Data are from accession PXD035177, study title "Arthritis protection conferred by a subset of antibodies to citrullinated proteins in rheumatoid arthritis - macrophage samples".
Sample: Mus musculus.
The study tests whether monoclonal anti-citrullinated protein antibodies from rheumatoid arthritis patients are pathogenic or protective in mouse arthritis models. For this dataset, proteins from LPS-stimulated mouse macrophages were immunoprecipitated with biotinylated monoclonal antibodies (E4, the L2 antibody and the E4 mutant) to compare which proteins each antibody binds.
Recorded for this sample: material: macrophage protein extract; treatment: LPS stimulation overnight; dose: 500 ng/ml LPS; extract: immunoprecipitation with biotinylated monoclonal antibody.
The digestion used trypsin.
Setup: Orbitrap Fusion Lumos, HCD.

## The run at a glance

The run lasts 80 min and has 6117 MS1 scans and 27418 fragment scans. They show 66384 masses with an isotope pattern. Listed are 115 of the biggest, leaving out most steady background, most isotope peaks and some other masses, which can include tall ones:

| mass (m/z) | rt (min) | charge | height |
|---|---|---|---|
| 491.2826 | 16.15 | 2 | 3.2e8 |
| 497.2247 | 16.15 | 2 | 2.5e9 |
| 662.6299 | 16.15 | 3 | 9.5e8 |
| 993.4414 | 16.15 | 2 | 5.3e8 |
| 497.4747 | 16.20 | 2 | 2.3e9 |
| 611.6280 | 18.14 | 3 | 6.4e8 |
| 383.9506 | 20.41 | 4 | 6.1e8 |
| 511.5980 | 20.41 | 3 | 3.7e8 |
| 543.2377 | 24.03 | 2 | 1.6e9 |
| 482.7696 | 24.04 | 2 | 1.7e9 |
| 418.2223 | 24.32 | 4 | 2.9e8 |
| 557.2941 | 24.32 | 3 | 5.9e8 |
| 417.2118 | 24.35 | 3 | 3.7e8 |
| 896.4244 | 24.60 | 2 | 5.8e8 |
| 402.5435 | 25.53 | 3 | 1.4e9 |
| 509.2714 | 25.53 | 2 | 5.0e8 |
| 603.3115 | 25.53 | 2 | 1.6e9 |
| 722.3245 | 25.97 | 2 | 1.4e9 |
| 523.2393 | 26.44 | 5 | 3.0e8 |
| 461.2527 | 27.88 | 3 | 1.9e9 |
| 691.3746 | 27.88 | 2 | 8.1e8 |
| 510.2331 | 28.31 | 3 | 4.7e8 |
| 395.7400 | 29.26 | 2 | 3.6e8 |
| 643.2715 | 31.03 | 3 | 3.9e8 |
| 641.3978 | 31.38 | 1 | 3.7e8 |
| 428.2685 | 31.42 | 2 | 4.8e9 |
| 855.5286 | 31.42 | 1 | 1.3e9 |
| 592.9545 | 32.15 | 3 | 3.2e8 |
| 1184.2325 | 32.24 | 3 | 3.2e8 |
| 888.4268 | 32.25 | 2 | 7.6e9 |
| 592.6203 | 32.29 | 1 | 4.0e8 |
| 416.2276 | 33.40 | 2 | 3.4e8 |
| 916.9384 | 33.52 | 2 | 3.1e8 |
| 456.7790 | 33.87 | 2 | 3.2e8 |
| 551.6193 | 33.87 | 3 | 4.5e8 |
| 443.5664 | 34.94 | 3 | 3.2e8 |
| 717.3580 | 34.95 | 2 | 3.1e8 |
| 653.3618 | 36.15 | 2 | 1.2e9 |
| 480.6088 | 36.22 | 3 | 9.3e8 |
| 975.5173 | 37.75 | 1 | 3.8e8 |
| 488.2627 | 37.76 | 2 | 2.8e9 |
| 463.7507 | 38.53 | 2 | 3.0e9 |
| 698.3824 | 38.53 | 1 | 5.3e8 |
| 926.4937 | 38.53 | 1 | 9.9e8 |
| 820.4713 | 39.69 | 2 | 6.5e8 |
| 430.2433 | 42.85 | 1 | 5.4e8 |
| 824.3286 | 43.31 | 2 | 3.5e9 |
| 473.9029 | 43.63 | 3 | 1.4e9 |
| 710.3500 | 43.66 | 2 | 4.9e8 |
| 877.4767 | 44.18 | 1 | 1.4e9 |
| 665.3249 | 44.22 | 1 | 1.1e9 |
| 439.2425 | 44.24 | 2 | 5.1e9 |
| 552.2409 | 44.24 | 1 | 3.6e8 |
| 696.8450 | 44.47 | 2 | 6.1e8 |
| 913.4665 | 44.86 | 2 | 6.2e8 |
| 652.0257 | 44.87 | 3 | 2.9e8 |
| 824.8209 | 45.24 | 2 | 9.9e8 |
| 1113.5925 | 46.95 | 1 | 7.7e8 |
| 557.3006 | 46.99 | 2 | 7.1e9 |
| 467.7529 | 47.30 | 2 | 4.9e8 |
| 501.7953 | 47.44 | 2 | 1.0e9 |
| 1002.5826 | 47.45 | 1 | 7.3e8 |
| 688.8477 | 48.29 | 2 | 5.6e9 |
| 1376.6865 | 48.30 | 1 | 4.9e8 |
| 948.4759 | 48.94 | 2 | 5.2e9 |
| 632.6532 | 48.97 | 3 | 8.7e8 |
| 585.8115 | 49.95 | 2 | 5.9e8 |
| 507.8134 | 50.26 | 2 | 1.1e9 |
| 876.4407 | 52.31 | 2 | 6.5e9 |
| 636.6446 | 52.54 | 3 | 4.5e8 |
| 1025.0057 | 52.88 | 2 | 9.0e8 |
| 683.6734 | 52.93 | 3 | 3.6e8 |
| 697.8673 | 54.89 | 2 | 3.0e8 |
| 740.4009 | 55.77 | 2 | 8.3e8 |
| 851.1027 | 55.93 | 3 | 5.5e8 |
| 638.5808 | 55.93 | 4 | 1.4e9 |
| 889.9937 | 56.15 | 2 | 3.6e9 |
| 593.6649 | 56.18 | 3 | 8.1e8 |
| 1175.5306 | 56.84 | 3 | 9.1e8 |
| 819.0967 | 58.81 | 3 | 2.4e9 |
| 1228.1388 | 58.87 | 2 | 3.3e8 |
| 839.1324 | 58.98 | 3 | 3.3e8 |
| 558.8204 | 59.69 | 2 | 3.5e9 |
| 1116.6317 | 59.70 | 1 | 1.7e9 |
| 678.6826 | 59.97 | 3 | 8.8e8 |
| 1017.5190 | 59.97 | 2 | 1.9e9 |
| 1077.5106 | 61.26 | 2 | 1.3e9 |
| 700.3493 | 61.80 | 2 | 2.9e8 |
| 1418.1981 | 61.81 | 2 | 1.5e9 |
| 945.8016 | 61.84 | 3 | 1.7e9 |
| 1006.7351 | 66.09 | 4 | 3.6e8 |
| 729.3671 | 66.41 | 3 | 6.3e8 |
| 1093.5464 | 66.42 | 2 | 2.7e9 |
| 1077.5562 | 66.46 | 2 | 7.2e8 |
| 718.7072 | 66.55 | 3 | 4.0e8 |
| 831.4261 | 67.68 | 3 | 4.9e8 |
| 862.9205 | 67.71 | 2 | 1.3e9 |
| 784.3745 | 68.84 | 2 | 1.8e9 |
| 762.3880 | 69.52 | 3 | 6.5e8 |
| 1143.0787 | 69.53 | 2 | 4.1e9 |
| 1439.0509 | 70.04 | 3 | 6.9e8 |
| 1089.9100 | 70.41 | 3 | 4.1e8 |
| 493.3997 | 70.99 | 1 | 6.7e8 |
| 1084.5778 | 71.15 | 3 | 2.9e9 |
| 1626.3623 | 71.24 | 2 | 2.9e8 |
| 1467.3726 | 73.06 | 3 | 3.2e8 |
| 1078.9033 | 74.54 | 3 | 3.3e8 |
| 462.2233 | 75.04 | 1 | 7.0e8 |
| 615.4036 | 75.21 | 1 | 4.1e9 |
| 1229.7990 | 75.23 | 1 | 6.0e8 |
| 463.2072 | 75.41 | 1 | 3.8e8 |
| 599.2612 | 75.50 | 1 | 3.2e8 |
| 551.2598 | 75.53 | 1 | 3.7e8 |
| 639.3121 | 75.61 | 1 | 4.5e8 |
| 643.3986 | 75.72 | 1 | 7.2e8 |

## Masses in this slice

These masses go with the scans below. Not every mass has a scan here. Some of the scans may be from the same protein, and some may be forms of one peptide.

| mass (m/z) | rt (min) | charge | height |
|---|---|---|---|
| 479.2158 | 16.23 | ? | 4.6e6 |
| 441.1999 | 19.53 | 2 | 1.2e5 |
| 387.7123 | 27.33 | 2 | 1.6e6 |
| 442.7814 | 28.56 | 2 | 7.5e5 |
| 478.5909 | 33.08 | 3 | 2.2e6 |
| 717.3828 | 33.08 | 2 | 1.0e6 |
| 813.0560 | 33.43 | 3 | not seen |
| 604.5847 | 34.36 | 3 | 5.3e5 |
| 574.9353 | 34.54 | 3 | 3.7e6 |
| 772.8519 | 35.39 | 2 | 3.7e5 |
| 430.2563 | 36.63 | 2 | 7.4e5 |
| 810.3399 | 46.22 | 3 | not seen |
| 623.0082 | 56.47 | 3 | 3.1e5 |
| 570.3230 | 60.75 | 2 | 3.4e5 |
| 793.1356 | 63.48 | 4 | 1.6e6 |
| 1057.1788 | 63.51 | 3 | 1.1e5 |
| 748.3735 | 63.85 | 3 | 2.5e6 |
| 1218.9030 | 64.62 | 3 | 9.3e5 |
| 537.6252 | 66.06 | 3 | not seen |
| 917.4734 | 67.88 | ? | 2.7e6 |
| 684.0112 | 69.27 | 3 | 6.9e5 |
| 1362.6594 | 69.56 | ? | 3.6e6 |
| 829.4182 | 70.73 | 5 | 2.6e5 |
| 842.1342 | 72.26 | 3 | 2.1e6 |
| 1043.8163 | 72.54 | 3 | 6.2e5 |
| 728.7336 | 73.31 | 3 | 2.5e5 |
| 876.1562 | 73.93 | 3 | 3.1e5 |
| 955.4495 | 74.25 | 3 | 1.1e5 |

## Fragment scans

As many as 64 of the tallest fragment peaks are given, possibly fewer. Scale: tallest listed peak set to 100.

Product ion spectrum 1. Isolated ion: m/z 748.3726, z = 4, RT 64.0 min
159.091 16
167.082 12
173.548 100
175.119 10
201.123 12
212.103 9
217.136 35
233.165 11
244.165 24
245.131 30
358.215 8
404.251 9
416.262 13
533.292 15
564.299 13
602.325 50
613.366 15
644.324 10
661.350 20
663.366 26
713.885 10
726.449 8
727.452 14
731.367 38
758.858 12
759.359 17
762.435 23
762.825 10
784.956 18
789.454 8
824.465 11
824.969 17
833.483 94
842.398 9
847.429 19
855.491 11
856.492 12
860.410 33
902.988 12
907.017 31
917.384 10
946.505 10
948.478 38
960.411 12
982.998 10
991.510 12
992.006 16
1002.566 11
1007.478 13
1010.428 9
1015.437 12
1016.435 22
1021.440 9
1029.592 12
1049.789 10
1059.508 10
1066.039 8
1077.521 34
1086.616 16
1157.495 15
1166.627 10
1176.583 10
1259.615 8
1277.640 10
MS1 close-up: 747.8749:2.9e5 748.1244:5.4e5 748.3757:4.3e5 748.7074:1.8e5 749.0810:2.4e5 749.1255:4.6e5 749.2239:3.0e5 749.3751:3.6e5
Best match: AKELDLAELGLHPLFSSC[Carbamidomethyl]FEEGELQR at M+2
Est. probability: 0.90
Competing matches: none close
Protein: ATP-dependent RNA helicase DDX54 (Ddx54, Q8K4L0)
Ion assignments: y5 602.33, y6 731.37, y7 860.41, b15^2 M+1 824.97, b18^2 M+1 992.01, y3 416.26, y8 1007.48, b18^2 991.51, b15^2 824.47, y1 175.12, b18-NH3^2 983.00, y7-H2O 842.40

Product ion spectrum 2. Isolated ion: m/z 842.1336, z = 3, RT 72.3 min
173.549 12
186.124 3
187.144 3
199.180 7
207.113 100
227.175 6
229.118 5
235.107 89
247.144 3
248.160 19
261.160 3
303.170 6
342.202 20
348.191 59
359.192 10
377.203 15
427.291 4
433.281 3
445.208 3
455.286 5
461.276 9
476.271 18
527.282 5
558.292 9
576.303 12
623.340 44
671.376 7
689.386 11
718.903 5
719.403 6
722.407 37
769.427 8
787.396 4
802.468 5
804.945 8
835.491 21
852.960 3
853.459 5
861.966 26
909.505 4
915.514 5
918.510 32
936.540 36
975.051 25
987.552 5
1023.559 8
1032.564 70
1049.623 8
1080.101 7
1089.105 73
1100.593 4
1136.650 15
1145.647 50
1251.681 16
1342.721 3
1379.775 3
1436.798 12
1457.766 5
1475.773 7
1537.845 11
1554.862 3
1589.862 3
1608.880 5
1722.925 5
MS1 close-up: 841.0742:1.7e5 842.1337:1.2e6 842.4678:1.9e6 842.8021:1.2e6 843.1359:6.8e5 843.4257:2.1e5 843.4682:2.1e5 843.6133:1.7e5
Best match: SFLLDLLNATGKDSLTLVFVETK
Est. probability: 0.99
Competing matches: none close
Protein: ATP-dependent RNA helicase DDX3X (Ddx3x, Q62167) (or a close relative)
Ion assignments: a2 207.11, b2 235.11, y20^2 1089.11, y19^2 1032.56, b3 348.19, y21^2 1145.65, y5 623.34, y6 722.41, y8 936.54, y17^2 918.51, y16^2 861.97, y18^2 975.05, y7 835.49, internal LLD 342.20, y2 248.16, y4 476.27, y11 1251.68, y10 1136.65, y3 377.20, b5 576.30, y13 1436.80, y14 1537.85, b6 689.39, y3-H2O 359.19, b4 461.28, b5-H2O 558.29, y14^2 769.43, y19-H2O^2 1023.56, y15^2 804.95, y9 1049.62, internal LL-CO 199.18, b14 1475.77, y20-H2O^2 1080.10, b6-H2O 671.38, y5-H2O^2 303.17, y13^2 M+1 719.40, internal LL 227.18, b9 987.55, y16 1722.93, y15 1608.88, y13^2 718.90, b14-H2O 1457.77, internal LD 229.12, internal LLDL 455.29, y16-NH3^2 853.46, b7 802.47, y17-H2O^2 909.51, internal LTLV 427.29, internal VF 247.14, internal GK 186.12, y12 1379.78, y16-H2O^2 852.96, internal FL 261.16, a4 433.28

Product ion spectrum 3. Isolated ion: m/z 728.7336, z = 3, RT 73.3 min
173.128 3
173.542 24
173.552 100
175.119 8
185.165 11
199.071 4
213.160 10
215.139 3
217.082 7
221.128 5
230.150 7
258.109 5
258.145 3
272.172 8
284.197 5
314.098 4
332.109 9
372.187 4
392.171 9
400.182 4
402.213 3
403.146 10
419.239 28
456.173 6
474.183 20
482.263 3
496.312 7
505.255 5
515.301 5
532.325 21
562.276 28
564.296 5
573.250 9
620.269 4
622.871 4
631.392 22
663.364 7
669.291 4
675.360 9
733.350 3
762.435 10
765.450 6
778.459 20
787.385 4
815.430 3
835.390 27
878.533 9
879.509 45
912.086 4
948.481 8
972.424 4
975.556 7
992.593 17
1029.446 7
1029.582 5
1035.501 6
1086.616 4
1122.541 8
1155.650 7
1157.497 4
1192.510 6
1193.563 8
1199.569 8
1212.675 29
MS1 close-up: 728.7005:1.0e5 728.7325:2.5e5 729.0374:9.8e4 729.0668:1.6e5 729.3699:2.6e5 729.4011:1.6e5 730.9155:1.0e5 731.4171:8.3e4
Best match: LVAPDLGVLLASSLC[Carbamidomethyl]LGLC[Carbamidomethyl]GR
Est. probability: 0.99
Competing matches: none close
Protein: Piezo-type mechanosensitive ion channel component 1 (Piezo1, E2JF22)
Ion assignments: y5 562.28, y7 835.39, a2 185.17, b2 213.16, y6 675.36, y3 392.17, b9 878.53, y8 948.48, y10 1122.54, y1 175.12, b8 765.45, y9 1035.50, y4 505.26, b3 284.20, internal PDLGV 482.26

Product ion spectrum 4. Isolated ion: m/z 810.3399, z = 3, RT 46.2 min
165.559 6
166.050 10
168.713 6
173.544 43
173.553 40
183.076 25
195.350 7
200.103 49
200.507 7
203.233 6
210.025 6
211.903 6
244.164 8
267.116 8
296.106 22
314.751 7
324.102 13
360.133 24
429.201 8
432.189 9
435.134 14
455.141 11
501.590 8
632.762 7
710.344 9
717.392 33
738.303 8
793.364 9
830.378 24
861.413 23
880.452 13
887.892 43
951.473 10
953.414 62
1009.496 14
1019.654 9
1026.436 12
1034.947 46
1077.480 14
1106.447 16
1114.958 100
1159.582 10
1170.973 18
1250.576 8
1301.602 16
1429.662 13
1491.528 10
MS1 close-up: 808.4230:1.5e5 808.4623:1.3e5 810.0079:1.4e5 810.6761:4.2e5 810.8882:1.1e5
Best match: AQC[Carbamidomethyl]YM[Oxidation]DTEQFEEAVRDYEK at M+1
Est. probability: 0.90
Competing matches: none close
Protein: DnaJ homolog subfamily C member 7 (Dnajc7, Q9QYI3)
Ion assignments: y17^2 1114.96, y15^2 953.41, b2 200.10, y16^2 1034.95, b2-NH3 183.08, b3 360.13, internal C[Carbamidomethyl]Y-CO 296.11, y17-NH3^2 1106.45, y8 1009.50, internal C[Carbamidomethyl]Y 324.10, y7 880.45, y16-NH3^2 1026.44, y5 710.34, internal EEAV 429.20

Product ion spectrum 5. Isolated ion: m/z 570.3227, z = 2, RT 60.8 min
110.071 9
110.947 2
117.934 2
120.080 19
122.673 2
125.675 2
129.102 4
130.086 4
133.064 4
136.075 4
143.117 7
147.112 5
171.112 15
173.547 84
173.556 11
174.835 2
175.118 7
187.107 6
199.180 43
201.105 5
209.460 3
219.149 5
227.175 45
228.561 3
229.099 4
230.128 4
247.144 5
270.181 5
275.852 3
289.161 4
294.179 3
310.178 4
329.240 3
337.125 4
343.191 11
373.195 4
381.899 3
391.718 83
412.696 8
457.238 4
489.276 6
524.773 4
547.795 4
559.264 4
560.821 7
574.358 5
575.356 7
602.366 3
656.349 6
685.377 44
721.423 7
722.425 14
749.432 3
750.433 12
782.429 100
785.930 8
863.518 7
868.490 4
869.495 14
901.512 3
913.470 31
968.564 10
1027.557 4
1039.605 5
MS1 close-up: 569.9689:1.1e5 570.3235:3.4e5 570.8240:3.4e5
Best match: LLMPPLWNR
Est. probability: 0.98
Competing matches: none close
Protein: WD repeat- and FYVE domain-containing protein 4 (Wdfy4, E9Q2M9)
Ion assignments: y6 782.43, y6^2 391.72, b2 227.18, y5 685.38, a2 199.18, y7 913.47, y5^2 343.19, y1 175.12, internal MP-CO 201.11, y7^2 457.24, internal MP 229.10, y2 289.16
Likely co-fragmented peptide: VAVFFGGLSIK (2+, m/z 569.34): y1 147.11, b2 171.11, b3 270.18, y6 574.36, y7 721.42, y8 868.49

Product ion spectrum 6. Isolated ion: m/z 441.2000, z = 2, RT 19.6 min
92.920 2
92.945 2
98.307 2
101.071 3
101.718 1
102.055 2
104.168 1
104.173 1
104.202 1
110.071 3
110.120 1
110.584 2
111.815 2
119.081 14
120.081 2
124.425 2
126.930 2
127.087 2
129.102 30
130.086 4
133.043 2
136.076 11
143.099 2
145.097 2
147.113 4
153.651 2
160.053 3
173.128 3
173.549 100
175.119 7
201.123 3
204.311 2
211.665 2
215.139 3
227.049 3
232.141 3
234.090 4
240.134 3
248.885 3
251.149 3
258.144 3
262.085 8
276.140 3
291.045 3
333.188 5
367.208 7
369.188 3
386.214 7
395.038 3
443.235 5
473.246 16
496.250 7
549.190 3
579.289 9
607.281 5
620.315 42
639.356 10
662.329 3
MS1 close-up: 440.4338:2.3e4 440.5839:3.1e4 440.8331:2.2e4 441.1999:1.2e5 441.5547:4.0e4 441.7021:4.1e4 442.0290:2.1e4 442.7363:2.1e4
Best match: TC[Carbamidomethyl]FSPNR
Est. probability: 0.95
Competing matches: none close
Protein: Eukaryotic translation initiation factor 3 subunit F (Eif3f, Q9DCH4)
Ion assignments: y5 620.32, y4 473.25, b2 262.09, y1 175.12, y3 386.21, a2 234.09, y3-NH3 369.19, imm C(cam) 133.04, imm F 120.08

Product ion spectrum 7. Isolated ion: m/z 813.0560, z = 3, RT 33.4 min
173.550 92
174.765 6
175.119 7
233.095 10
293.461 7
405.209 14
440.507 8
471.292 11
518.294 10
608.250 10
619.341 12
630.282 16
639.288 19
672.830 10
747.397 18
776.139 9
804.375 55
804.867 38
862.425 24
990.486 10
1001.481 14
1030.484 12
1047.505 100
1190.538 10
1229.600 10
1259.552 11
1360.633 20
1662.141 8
Best match: MTQEKLEESNSIGQDQTLTER
Est. probability: 0.99
Competing matches: none close
Protein: SRSF protein kinase 1 (Srpk1, O70551)
Ion assignments: y9 1047.51, y7 862.43, b11^2 639.29, y6 747.40, b11-H2O^2 630.28, y3 405.21, y5 619.34, y9-NH3 1030.48, b11-H2O 1259.55, y11-H2O 1229.60, y8 990.49, b2 233.10, y4 518.29, b10 1190.54, y12-NH3^2 672.83, y1 175.12

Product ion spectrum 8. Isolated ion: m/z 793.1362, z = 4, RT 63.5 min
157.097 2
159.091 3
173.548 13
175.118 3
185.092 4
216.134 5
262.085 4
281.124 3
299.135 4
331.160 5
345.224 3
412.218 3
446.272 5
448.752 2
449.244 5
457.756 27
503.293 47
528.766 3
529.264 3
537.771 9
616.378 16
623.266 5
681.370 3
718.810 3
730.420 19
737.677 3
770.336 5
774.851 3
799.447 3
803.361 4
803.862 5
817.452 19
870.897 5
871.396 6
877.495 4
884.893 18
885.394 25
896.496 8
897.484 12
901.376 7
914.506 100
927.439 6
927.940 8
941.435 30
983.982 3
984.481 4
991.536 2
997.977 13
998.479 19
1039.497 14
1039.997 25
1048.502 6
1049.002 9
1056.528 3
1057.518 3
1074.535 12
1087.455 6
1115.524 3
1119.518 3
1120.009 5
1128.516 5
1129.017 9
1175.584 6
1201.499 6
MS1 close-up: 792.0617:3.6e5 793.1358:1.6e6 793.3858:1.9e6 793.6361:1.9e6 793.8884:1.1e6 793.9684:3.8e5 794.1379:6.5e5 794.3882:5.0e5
Best match: SKN[Deamidated]YEFMWNPHLGYILTC[Carbamidomethyl]PSNLGTGLR
Est. probability: 0.98
Competing matches: none close
Protein: Creatine kinase B-type (Ckb, Q04447)
Ion assignments: y9 914.51, y5 503.29, b15^2 941.44, y9^2 457.76, b14^2 M+1 885.39, b17-H2O^2 M+1 1040.00, b16^2 M+1 998.48, y7 730.42, y8 817.45, b14^2 884.89, y6 616.38, b17-H2O^2 1039.50, b16^2 997.98, y10 1074.54, y9-NH3 897.48, b18^2 M+1 1129.02, y10^2 537.77, b17^2 M+1 1049.00, y9-H2O 896.50, b7 901.38, b8 1087.46, y11 1175.58, b17^2 1048.50, b9 1201.50, b2 216.13, b18-NH3^2 1120.01, b6 770.34, b5 623.27, b3 331.16, b13^2 M+1 803.86, b18^2 1128.52, y9-NH3^2 449.24, y4 446.27, internal PSN 299.14, internal TC[Carbamidomethyl] 262.09, b13^2 803.36, internal PS 185.09, internal PSN-H2O 281.12, b12^2 774.85, y10-NH3 1057.52, internal PSNL 412.22, imm W 159.09, y1 175.12, y10-H2O^2 M+1 529.26, y10-H2O^2 528.77, y8-H2O 799.45, y10-H2O 1056.53, internal PHLGYI 681.37, y3 345.22, b18-H2O^2 1119.52, y9-H2O^2 448.75, internal PS-CO 157.10

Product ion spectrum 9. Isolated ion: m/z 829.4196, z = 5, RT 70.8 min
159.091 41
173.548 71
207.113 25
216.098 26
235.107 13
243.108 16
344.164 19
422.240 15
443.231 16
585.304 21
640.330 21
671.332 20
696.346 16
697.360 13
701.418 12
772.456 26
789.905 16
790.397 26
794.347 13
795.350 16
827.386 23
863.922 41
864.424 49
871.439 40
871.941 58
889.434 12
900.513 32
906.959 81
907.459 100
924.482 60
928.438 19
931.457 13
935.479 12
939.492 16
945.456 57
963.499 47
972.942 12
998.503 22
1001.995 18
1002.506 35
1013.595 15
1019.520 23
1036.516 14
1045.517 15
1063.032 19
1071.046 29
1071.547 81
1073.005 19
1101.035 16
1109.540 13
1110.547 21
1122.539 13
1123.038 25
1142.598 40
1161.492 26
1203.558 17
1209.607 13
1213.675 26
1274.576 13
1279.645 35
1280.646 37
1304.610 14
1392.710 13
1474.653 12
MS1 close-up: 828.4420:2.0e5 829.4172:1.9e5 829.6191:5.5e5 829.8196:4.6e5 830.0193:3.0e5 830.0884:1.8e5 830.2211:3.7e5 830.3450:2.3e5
Best match: AYPHNLMTFQTKFFYISQLAYWLHAFPELYFQK
Est. probability: 0.99
Competing matches: none close
Protein: Translocating chain-associated membrane protein 1 (Tram1, Q91V04)
Ion assignments: y7-NH3 907.46, y8 1071.55, y14^2 906.96, y7 924.48, y13^2 M+1 871.94, b15^2 945.46, b14^2 M+1 864.42, y15^2 963.50, imm W 159.09, b14^2 863.92, y13^2 871.44, y9 1142.60, y10 M+1 1280.65, y10 1279.65, b16^2 M+1 1002.51, y17^2 1071.05, b13^2 790.40, internal SQ 216.10, a2 207.11, b7 827.39, y4 585.30, y10^2 640.33, b8 928.44, b16^2 1002.00, b10 1203.56, y12^2 789.91, b18-NH3^2 1101.04, b6 696.35, b17^2 1045.52, y3 422.24, b11 1304.61, b17-H2O^2 1036.52, b18^2 1109.54, b2 235.11

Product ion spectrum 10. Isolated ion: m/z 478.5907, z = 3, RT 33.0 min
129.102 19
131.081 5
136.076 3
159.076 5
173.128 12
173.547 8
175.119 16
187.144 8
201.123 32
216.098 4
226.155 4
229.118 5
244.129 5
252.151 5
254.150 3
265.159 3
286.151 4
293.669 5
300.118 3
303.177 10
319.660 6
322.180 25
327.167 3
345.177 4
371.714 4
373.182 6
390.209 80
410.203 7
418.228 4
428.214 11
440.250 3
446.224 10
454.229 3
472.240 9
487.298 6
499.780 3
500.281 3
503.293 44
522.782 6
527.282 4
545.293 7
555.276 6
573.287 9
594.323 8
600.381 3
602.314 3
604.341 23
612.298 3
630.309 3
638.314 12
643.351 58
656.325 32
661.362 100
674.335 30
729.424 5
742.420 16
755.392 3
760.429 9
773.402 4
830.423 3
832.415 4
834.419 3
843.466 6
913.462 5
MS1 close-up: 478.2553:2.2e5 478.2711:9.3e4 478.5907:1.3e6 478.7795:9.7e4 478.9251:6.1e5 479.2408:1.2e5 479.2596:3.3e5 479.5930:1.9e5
Best match: DIKDTTVGTLSQR
Est. probability: 0.99
Competing matches: none close
Protein: 26S proteasome non-ATPase regulatory subunit 7 (Psmd7, P26516)
Ion assignments: y6 661.36, y3 390.21, y6-H2O 643.35, y4 503.29, a2 201.12, b6-H2O 656.33, b6 674.34, y6-H2O^2 322.18, y5 604.34, y1 175.12, y7-H2O 742.42, internal KDTT 446.22, y2 303.18, b5 573.29, y7 760.43, b4 472.24, y11-H2O^2 594.32, a5 545.29, b10^2 522.78, b5-H2O 555.28, y3-NH3 373.18, y8-H2O 843.47, b2 229.12, internal GT 159.08, internal KD 244.13, y5-H2O^2 293.67, b9-H2O 913.46, y4^2 252.15, internal GT-CO 131.08, b7 773.40, y7-H2O^2 371.71, internal SQ 216.10, y2-NH3 286.15, internal KDT 345.18, y12^3 440.25, internal KDT-H2O 327.17, b8 830.42, b7-H2O 755.39, b4-H2O 454.23

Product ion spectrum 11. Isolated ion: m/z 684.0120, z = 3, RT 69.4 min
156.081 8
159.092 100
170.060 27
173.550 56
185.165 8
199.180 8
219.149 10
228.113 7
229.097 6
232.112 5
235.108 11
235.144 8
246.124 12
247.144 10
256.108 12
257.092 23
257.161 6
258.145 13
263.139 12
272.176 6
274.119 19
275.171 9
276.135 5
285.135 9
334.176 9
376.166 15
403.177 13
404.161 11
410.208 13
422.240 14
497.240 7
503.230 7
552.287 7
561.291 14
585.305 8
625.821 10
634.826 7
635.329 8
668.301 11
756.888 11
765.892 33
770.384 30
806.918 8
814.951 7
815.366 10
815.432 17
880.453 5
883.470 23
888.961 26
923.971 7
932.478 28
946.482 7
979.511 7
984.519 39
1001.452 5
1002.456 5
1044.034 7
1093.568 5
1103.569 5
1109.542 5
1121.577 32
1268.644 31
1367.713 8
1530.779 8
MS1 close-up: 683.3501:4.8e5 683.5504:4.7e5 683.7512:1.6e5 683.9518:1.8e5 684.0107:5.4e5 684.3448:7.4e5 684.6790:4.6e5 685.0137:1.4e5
Best match: WSFVYVFHTLGQYFQK
Est. probability: 0.99
Competing matches: none close
Protein: Transmembrane glycoprotein NMB (Gpnmb, Q99P91)
Ion assignments: imm W 159.09, y8 984.52, y12^2 765.89, y9 1121.58, y10 1268.64, y6 770.38, y15^2 932.48, y14^2 888.96, y7 883.47, b2 274.12, y13^2 815.43, y3 422.24, y9^2 561.29, y2-NH3 258.15, b3-H2O 403.18, internal FVY 410.21, internal VY 263.14, b2-H2O 256.11, a2 246.12, y12-H2O^2 756.89, internal SF 235.11, internal FV-CO 219.15, y10-H2O^2 625.82, internal FV 247.14, internal SFV 334.18, y2 275.17, internal FH 285.14, y4 585.31, internal VY-CO 235.14, y13-NH3^2 806.92, y11 1367.71, y12 1530.78, y10^2 M+1 635.33, internal SFVY 497.24, y10^2 634.83, y15-NH3^2 923.97, y9-H2O^2 552.29, y2-H2O 257.16, y9-H2O 1103.57, internal FQ 276.14, y14-NH3^2 880.45

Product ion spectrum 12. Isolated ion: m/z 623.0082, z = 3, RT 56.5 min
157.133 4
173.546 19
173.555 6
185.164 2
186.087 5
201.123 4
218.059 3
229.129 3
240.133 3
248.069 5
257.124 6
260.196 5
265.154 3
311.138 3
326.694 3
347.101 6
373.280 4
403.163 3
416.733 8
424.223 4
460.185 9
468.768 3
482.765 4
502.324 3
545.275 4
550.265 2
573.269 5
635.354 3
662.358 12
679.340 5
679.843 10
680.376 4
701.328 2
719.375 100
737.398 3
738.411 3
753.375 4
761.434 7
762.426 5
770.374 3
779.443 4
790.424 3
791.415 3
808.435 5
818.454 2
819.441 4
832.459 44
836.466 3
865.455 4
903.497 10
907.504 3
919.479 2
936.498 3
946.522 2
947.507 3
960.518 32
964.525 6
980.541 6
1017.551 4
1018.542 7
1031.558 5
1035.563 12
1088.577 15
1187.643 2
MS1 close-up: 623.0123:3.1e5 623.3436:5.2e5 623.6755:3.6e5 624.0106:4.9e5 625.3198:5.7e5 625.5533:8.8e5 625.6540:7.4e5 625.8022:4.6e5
Best match: QKYFLVGAGAIGC[Carbamidomethyl]ELLK
Est. probability: 0.99
Competing matches: none close
Protein: Ubiquitin-like modifier-activating enzyme 1 (Uba1, Q02053) (or a close relative)
Ion assignments: y6 719.38, y7 832.46, y9 960.52, y11 1088.58, y5 662.36, b10 1035.56, y8 903.50, internal IGC[Carbamidomethyl]E 460.19, y7^2 416.73, b6-H2O 761.43, b10-NH3 1018.54, internal GC[Carbamidomethyl]E 347.10, b9 964.53, internal GAGA 257.12, y2 260.20, y10 1031.56, internal GAG 186.09, b9^2 482.77, b5 680.38, internal YFL 424.22, b10-H2O 1017.55, y3 373.28, b7-NH3 819.44, b6 779.44, y4 502.32, internal GC[Carbamidomethyl] 218.06, b8 907.50, b7 836.47, internal YF 311.14, b2-NH3 240.13, internal C[Carbamidomethyl]EL 403.16, b4-NH3 550.27, b7-H2O 818.45, b9-H2O 946.52, y12 1187.64

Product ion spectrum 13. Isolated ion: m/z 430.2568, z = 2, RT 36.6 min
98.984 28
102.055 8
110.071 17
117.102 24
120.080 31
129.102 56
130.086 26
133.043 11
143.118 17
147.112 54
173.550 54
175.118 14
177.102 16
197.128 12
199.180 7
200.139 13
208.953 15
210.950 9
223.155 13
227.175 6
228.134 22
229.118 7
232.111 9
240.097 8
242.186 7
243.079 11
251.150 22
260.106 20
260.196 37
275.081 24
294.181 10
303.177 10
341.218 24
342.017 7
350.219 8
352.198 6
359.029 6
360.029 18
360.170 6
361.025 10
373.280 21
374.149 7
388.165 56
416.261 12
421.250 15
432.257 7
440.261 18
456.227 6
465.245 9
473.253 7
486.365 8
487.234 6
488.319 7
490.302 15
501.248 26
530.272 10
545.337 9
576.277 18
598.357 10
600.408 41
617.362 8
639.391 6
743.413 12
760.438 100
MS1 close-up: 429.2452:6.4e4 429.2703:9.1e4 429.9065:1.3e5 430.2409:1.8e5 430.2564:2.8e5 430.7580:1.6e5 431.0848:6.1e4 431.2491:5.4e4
Best match: VC[Carbamidomethyl]NLLLK
Est. probability: 0.99
Competing matches: none close
Protein: Sialoadhesin (Siglec1, Q62230)
Ion assignments: y6 760.44, y1-H2O 129.10, internal C[Carbamidomethyl]NL 388.17, y1 147.11, y5 600.41, y2 260.20, y1-NH3 130.09, internal C[Carbamidomethyl]NLL 501.25, internal NLL 341.22, y3 373.28, b2 260.11, prec-H2O^2 421.25, y6-NH3 743.41, imm C(cam) 133.04, a2 232.11, y4 486.37, y2-H2O 242.19, b3 374.15, b4 487.23

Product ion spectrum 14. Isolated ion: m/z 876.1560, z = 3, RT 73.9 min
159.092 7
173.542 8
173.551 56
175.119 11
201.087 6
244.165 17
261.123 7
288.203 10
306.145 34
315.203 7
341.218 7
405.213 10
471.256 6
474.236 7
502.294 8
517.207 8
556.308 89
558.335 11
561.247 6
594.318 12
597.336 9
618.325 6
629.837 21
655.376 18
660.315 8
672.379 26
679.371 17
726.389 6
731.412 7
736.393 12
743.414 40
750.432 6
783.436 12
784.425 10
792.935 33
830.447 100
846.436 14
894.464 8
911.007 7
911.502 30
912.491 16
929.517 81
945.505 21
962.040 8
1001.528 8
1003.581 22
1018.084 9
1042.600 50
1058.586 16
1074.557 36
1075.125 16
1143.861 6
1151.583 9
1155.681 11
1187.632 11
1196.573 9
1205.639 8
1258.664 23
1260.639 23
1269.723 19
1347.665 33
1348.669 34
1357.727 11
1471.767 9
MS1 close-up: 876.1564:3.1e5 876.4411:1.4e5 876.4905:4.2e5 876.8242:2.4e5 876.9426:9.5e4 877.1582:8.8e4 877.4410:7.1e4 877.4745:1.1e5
Best match: KNEVFLDVIEAVNLLVSANGNVLR
Est. probability: 0.99
Competing matches: none close
Protein: AP-1 complex subunit mu-1 (Ap1m1, P35585)
Ion assignments: y8 830.45, y9 929.52, y10 1042.60, y7 743.41, b14^2 792.94, y9-H2O 911.50, y6 672.38, b11 1258.66, b11^2 629.84, b8 945.51, y12 1269.72, b12^2 679.37, b9 1058.59, y9-NH3 912.49, b7 846.44, b10^2 594.32, b13^2 736.39, y5 558.34, y11 1155.68, y1 175.12, b12 1357.73, b10 1187.63, y2 288.20, b14-NH3^2 784.43, b13 1471.77, b6 731.41, internal NLL 341.22, y7-NH3 726.39, b5 618.33, internal EA 201.09, b4 471.26

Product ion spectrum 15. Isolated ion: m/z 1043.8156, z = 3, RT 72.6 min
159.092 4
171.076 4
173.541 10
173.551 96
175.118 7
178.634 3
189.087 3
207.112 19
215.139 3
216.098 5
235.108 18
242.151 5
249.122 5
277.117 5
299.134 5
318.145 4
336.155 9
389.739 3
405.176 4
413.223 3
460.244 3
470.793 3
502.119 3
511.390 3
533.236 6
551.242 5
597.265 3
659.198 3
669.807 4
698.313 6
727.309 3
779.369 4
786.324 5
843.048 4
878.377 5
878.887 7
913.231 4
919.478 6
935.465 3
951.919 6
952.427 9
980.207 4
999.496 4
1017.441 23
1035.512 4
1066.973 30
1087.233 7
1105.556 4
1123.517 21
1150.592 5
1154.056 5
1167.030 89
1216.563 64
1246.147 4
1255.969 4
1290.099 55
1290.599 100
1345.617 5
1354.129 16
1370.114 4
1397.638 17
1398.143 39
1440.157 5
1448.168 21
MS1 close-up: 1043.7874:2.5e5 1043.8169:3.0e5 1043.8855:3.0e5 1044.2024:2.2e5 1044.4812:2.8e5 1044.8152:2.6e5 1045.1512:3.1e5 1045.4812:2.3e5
Best match: AYTSQFVSLVMFALMMC[Carbamidomethyl]DDRISMQER
Est. probability: 0.99
Competing matches: none close
Protein: Glutamine--fructose-6-phosphate aminotransferase [isomerizing] 1 (Gfpt1, P47856)
Ion assignments: y21^2 M+1 1290.60, y19^2 1167.03, y20^2 1216.56, y21^2 1290.10, y23^2 M+1 1398.14, y17^2 1066.97, y16^2 1017.44, y18^2 1123.52, y24^2 1448.17, a2 207.11, b2 235.11, y23^2 1397.64, y22^2 1354.13, b3 336.16, y15^2 M+1 952.43, y1 175.12, y14^2 M+1 878.89, y7 919.48, b6 698.31, y15^2 951.92, b5-H2O 533.24, y22-NH3^2 1345.62, y12^2 786.32, y14^2 878.38, internal SQ 216.10, b5 551.24, b4-H2O 405.18, internal TS-H2O 171.08, b7-H2O 779.37, b3-H2O 318.15, y7^2 460.24, internal TS 189.09

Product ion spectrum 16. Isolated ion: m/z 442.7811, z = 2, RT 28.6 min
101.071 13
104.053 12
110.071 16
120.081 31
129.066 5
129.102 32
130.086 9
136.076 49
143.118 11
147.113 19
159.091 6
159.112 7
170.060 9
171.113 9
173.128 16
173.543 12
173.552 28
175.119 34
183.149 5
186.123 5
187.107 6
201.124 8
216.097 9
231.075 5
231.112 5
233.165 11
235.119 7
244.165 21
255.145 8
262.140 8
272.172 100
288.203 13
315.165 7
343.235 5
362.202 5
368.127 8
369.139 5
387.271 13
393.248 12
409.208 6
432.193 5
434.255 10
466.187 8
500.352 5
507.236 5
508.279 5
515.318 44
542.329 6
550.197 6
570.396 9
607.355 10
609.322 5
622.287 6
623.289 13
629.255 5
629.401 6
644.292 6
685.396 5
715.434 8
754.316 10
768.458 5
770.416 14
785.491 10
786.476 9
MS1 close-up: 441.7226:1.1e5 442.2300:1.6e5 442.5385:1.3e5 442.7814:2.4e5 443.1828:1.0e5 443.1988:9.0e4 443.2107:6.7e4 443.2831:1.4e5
Best match: VSQVKVPK
Est. probability: 0.85
Competing matches: none close
Protein: Ubiquitin-like modifier-activating enzyme 1 (Uba1, Q02053)
Ion assignments: y1-H2O 129.10, y2 244.17, y1 147.11, imm Q 101.07, y7^2 393.25, y7 785.49, y1-NH3 130.09, y5 570.40, a2 159.11, b3 315.17, b5 542.33, b2 187.11, y3 343.24, y7-NH3 768.46

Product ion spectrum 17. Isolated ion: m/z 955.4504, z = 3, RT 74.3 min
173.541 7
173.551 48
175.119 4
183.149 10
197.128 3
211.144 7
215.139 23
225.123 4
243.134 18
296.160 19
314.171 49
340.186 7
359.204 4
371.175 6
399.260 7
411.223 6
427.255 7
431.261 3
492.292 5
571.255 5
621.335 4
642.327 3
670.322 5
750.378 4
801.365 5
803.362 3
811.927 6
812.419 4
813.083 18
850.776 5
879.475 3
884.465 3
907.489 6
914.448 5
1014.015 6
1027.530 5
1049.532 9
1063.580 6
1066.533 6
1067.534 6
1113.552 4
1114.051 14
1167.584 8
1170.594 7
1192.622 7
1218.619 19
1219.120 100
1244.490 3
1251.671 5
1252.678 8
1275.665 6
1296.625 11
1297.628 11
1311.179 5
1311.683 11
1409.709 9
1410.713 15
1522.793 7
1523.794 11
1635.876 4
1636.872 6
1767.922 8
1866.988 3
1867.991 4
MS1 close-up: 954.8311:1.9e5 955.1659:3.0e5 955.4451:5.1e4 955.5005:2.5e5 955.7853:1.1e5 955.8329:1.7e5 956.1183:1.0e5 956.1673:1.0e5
Best match: ELPQEEEEEMVETVEGVFTEVVGQK
Est. probability: 0.90
Competing matches: none close
Protein: ATP-dependent RNA helicase DDX54 (Ddx54, Q8K4L0)
Ion assignments: a2 215.14, b2 243.13, y11 1192.62, b3 340.19, y8 907.49, y10 1063.58, b2-H2O 225.12, b10 1244.49, y4 431.26
Likely co-fragmented peptide: EIALPIEAC[Carbamidomethyl]VMLLLETGMKEEGLFR (3+, m/z 954.83): y1 175.12, b3 314.17, b4 427.26, y4 492.29, y5 621.34, y6 750.38, y9 1066.53, y10 1167.58, y11 1296.63, y12 1409.71, y13 1522.79, y14 1635.88

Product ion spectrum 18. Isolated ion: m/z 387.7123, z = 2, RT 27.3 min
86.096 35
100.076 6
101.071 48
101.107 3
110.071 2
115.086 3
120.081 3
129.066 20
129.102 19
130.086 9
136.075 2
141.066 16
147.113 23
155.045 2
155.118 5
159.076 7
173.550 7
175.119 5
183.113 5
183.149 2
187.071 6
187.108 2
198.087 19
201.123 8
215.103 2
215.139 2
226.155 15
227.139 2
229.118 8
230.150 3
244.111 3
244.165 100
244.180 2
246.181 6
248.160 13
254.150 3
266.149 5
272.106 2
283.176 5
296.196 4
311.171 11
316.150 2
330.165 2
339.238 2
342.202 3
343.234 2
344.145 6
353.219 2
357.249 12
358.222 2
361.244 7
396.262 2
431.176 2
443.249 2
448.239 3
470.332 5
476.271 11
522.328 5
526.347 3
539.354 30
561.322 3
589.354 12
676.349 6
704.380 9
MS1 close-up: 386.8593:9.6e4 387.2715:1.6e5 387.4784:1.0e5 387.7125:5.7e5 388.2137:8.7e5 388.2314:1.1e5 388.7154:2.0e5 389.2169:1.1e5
Best match: KPSM[Oxidation]APK
Est. probability: 0.40
Competing matches: none close
Protein: NADH dehydrogenase [ubiquinone] 1 alpha subcomplex assembly factor 4 (Ndufaf4, Q9D1H6), if the peptide is right
Ion assignments: y2 244.17, y1 147.11, y1-H2O 129.10, b2 226.16, y1-NH3 130.09, a1 101.11, y2-NH3 227.14

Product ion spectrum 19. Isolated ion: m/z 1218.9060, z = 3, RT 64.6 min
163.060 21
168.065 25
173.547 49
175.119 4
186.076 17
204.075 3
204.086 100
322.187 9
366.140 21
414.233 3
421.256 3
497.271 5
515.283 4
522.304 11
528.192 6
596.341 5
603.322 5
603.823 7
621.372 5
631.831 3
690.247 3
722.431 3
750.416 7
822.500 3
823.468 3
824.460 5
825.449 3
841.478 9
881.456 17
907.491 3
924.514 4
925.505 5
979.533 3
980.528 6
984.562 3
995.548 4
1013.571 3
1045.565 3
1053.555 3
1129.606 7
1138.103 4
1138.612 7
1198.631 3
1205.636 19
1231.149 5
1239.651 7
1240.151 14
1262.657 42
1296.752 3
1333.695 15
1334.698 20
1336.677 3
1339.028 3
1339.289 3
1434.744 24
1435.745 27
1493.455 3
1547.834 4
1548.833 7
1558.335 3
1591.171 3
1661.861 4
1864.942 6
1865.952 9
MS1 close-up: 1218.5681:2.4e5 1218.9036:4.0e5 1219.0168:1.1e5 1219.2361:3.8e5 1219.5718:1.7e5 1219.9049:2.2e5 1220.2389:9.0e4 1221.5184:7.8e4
Best match: VSINTVN[Glycan:HexNAc2Hex6]LTAGPQVMEVTVFR at M+1
Est. probability: 0.90
Competing matches: none close
Protein: Transmembrane glycoprotein NMB (Gpnmb, Q99P91)
Ion assignments: HexNAc 204.09, y11 1262.66, y13 M+1 1435.75, HexNAc-2H2O 168.07, y13 1434.74, HexHexNAc 366.14, y12 M+1 1334.70, y10 1205.64, HexNAc-H2O 186.08, y7 881.46, y12 1333.70, Y1^2 M+1 1240.15, y4 522.30, b8 841.48, y2 322.19, Y1^2 1239.65, Y0^2 M+1 1138.61, y6 750.42, y10^2 M+1 603.82, y14 M+1 1548.83, Hex2HexNAc 528.19, y8 980.53, b6-H2O 596.34, b5-H2O 497.27, y10^2 603.32, b9-NH3 925.51, y5 621.37, b9-H2O 924.51, y15 1661.86, y14 1547.83, Y0^2 1138.10, y1 175.12, b5 515.28, b10-H2O 995.55, b10 1013.57, b11-NH3 1053.56, y3 421.26, b8-H2O 823.47, y11^2 631.83, b4 414.23

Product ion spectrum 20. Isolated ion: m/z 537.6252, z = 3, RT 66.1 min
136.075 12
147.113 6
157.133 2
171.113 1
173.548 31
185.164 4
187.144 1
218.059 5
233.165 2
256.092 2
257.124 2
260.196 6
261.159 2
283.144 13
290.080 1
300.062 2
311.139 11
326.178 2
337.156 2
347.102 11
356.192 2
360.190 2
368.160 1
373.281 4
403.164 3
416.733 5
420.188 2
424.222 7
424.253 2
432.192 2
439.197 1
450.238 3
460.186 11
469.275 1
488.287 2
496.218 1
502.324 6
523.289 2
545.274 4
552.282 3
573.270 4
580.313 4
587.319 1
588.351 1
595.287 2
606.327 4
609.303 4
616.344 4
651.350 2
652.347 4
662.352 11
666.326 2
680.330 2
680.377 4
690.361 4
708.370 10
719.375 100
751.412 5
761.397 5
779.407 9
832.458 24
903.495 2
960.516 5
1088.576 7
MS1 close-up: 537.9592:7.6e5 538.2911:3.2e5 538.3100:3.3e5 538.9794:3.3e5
Against scan 12, this peptide measures about 256.15 Da lighter. Shared peaks include that scan's y4, y5, y6, y7, y7^2, y8, y9 and y11. Moved by the same mass: that scan's b5 to 424.22 (b3 here), b6 to 523.29 (b4 here), b7 to 580.31 (b5 here), b8 to 651.35 (b6 here), b9 to 708.37 (b7 here).
Best match: YFLVGAGAIGC[Carbamidomethyl]ELLK
Est. probability: 0.99
Competing matches: none close
Protein: Ubiquitin-like modifier-activating enzyme 1 (Uba1, Q02053) (or a close relative)
Ion assignments: y6 719.38, y7 832.46, a2 283.14, imm Y 136.08, y5 662.35, internal IGC[Carbamidomethyl]E 460.19, internal GC[Carbamidomethyl]E 347.10, b2 311.14, b7 708.37, b8 779.41, y11 1088.58, b3 424.22, y2 260.20, y1 147.11, y4 502.32, a8 751.41, y7^2 416.73, y9 960.52, b8-H2O 761.40, internal GC[Carbamidomethyl] 218.06, y3 373.28, b5 580.31, b7-H2O 690.36, a7 680.38, internal C[Carbamidomethyl]EL 403.16, b4 523.29, internal GAGA 257.12, internal FL 261.16, y6^2 360.19, y8 903.50, b6 651.35, internal FL-CO 233.17, internal IG 171.11, internal C[Carbamidomethyl]E 290.08, y3^2 187.14

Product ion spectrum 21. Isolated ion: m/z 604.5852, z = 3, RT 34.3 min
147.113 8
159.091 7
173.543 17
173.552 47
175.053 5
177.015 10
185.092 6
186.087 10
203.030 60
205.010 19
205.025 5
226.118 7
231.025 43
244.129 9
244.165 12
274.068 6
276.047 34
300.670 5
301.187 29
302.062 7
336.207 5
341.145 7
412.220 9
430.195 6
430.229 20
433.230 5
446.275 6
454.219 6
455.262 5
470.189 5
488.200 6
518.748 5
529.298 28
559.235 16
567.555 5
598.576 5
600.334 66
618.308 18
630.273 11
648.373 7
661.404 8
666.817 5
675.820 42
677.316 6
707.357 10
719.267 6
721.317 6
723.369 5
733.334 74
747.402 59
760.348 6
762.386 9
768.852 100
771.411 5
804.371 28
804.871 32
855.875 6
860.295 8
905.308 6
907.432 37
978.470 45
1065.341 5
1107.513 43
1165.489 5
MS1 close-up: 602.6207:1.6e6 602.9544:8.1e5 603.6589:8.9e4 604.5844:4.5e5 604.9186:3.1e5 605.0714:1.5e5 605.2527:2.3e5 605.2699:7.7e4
Best match: not identified

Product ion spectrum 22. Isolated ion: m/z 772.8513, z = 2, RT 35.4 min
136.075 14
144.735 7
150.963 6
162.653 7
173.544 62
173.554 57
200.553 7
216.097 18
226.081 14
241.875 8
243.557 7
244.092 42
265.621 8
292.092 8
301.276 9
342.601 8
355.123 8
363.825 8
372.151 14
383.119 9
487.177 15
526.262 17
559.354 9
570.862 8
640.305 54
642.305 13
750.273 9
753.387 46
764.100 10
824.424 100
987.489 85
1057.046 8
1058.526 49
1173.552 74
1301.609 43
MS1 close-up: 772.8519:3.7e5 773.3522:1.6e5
Best match: no peptide assigned

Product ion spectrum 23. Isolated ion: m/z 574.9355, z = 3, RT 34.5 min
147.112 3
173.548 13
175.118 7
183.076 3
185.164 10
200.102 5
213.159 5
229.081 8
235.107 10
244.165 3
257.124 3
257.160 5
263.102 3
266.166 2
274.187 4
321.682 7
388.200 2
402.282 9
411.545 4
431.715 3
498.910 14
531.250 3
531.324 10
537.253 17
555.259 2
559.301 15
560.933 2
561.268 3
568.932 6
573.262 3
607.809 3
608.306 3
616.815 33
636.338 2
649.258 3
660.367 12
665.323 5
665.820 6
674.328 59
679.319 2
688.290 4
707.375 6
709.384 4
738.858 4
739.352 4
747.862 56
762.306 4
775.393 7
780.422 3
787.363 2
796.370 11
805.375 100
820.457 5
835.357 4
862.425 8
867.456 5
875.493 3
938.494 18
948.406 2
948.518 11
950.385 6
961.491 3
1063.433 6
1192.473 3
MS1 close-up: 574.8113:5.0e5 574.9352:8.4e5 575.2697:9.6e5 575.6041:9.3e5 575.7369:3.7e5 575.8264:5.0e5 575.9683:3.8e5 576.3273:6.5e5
Best match: [Formyl]-ADFEDRVSDEEKVR
Est. probability: 0.85
Competing matches: none close
Protein: F-actin-capping protein subunit alpha-1 (Capza1, P47753)
Ion assignments: y10^2 616.82, y9^2 559.30, y5 660.37, y4 531.32, y3 402.28, y7 862.43, y1 175.12, y5-H2O^2 321.68, y6 775.39, b9 1063.43, prec-H2O^3 568.93, y2-NH3 257.16, b6 762.31, y2 274.19, y10-NH3^2 608.31, y8 961.49, b10 1192.47, y7^2 431.72, y10-H2O^2 607.81, y6^2 388.20, y4^2 266.17, b8 948.41

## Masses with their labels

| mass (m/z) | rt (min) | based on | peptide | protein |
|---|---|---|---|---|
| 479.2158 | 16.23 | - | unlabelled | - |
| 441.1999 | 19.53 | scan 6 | TC[Carbamidomethyl]FSPNR | Eif3f |
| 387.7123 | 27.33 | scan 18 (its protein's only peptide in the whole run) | KPSM[Oxidation]APK (only a guess) | Ndufaf4, if the peptide is right (rests on one peptide) |
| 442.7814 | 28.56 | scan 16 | VSQVKVPK | Uba1 |
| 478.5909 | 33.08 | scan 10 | DIKDTTVGTLSQR | Psmd7 |
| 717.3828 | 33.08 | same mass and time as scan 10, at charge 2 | DIKDTTVGTLSQR | Psmd7 |
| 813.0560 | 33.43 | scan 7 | MTQEKLEESNSIGQDQTLTER | Srpk1 |
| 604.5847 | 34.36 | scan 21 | unlabelled | - |
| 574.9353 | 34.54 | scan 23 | [Formyl]-ADFEDRVSDEEKVR | Capza1 |
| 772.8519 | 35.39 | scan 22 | unlabelled | - |
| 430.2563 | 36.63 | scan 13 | VC[Carbamidomethyl]NLLLK | Siglec1 |
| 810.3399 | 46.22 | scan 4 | AQC[Carbamidomethyl]YM[Oxidation]DTEQFEEAVRDYEK at M+1 | Dnajc7 |
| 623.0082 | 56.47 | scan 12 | QKYFLVGAGAIGC[Carbamidomethyl]ELLK | Uba1 (or a close relative) |
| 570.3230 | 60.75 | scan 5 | LLMPPLWNR | Wdfy4 |
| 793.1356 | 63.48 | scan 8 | SKN[Deamidated]YEFMWNPHLGYILTC[Carbamidomethyl]PSNLGTGLR | Ckb |
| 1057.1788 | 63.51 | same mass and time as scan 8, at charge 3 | SKN[Deamidated]YEFMWNPHLGYILTC[Carbamidomethyl]PSNLGTGLR | Ckb |
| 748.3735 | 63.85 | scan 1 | AKELDLAELGLHPLFSSC[Carbamidomethyl]FEEGELQR at M+2 | Ddx54 |
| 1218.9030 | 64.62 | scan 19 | VSINTVN[Glycan:HexNAc2Hex6]LTAGPQVMEVTVFR at M+1 | Gpnmb |
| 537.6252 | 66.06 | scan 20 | YFLVGAGAIGC[Carbamidomethyl]ELLK | Uba1 (or a close relative) |
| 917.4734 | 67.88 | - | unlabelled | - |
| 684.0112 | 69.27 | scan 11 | WSFVYVFHTLGQYFQK | Gpnmb |
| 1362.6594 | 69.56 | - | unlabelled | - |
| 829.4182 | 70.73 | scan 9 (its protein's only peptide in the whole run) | AYPHNLMTFQTKFFYISQLAYWLHAFPELYFQK | Tram1 (rests on one peptide) |
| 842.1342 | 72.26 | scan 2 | SFLLDLLNATGKDSLTLVFVETK | Ddx3x (or a close relative) |
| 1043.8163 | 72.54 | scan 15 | AYTSQFVSLVMFALMMC[Carbamidomethyl]DDRISMQER | Gfpt1 |
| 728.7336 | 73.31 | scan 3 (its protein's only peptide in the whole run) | LVAPDLGVLLASSLC[Carbamidomethyl]LGLC[Carbamidomethyl]GR | Piezo1 (rests on one peptide) |
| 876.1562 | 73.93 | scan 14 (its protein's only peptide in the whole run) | KNEVFLDVIEAVNLLVSANGNVLR | Ap1m1 (rests on one peptide) |
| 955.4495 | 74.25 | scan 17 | ELPQEEEEEMVETVEGVFTEVVGQK | Ddx54 |

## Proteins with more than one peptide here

- Scans 1 and 17: 2 peptides of ATP-dependent RNA helicase DDX54 (Ddx54, Q8K4L0). These scans cover residues 535-560 and 624-648 of its 874 residues.
- Scans 11 and 19: 2 peptides of Transmembrane glycoprotein NMB (Gpnmb, Q99P91). These scans cover residues 171-186 and 194-214 of its 574 residues.
- Scans 12, 16 and 20: 3 peptides of Ubiquitin-like modifier-activating enzyme 1 (Uba1, Q02053). These scans cover residues 292-299 and 469-485 of its 1058 residues. 2 of the peptides could also come from a close relative.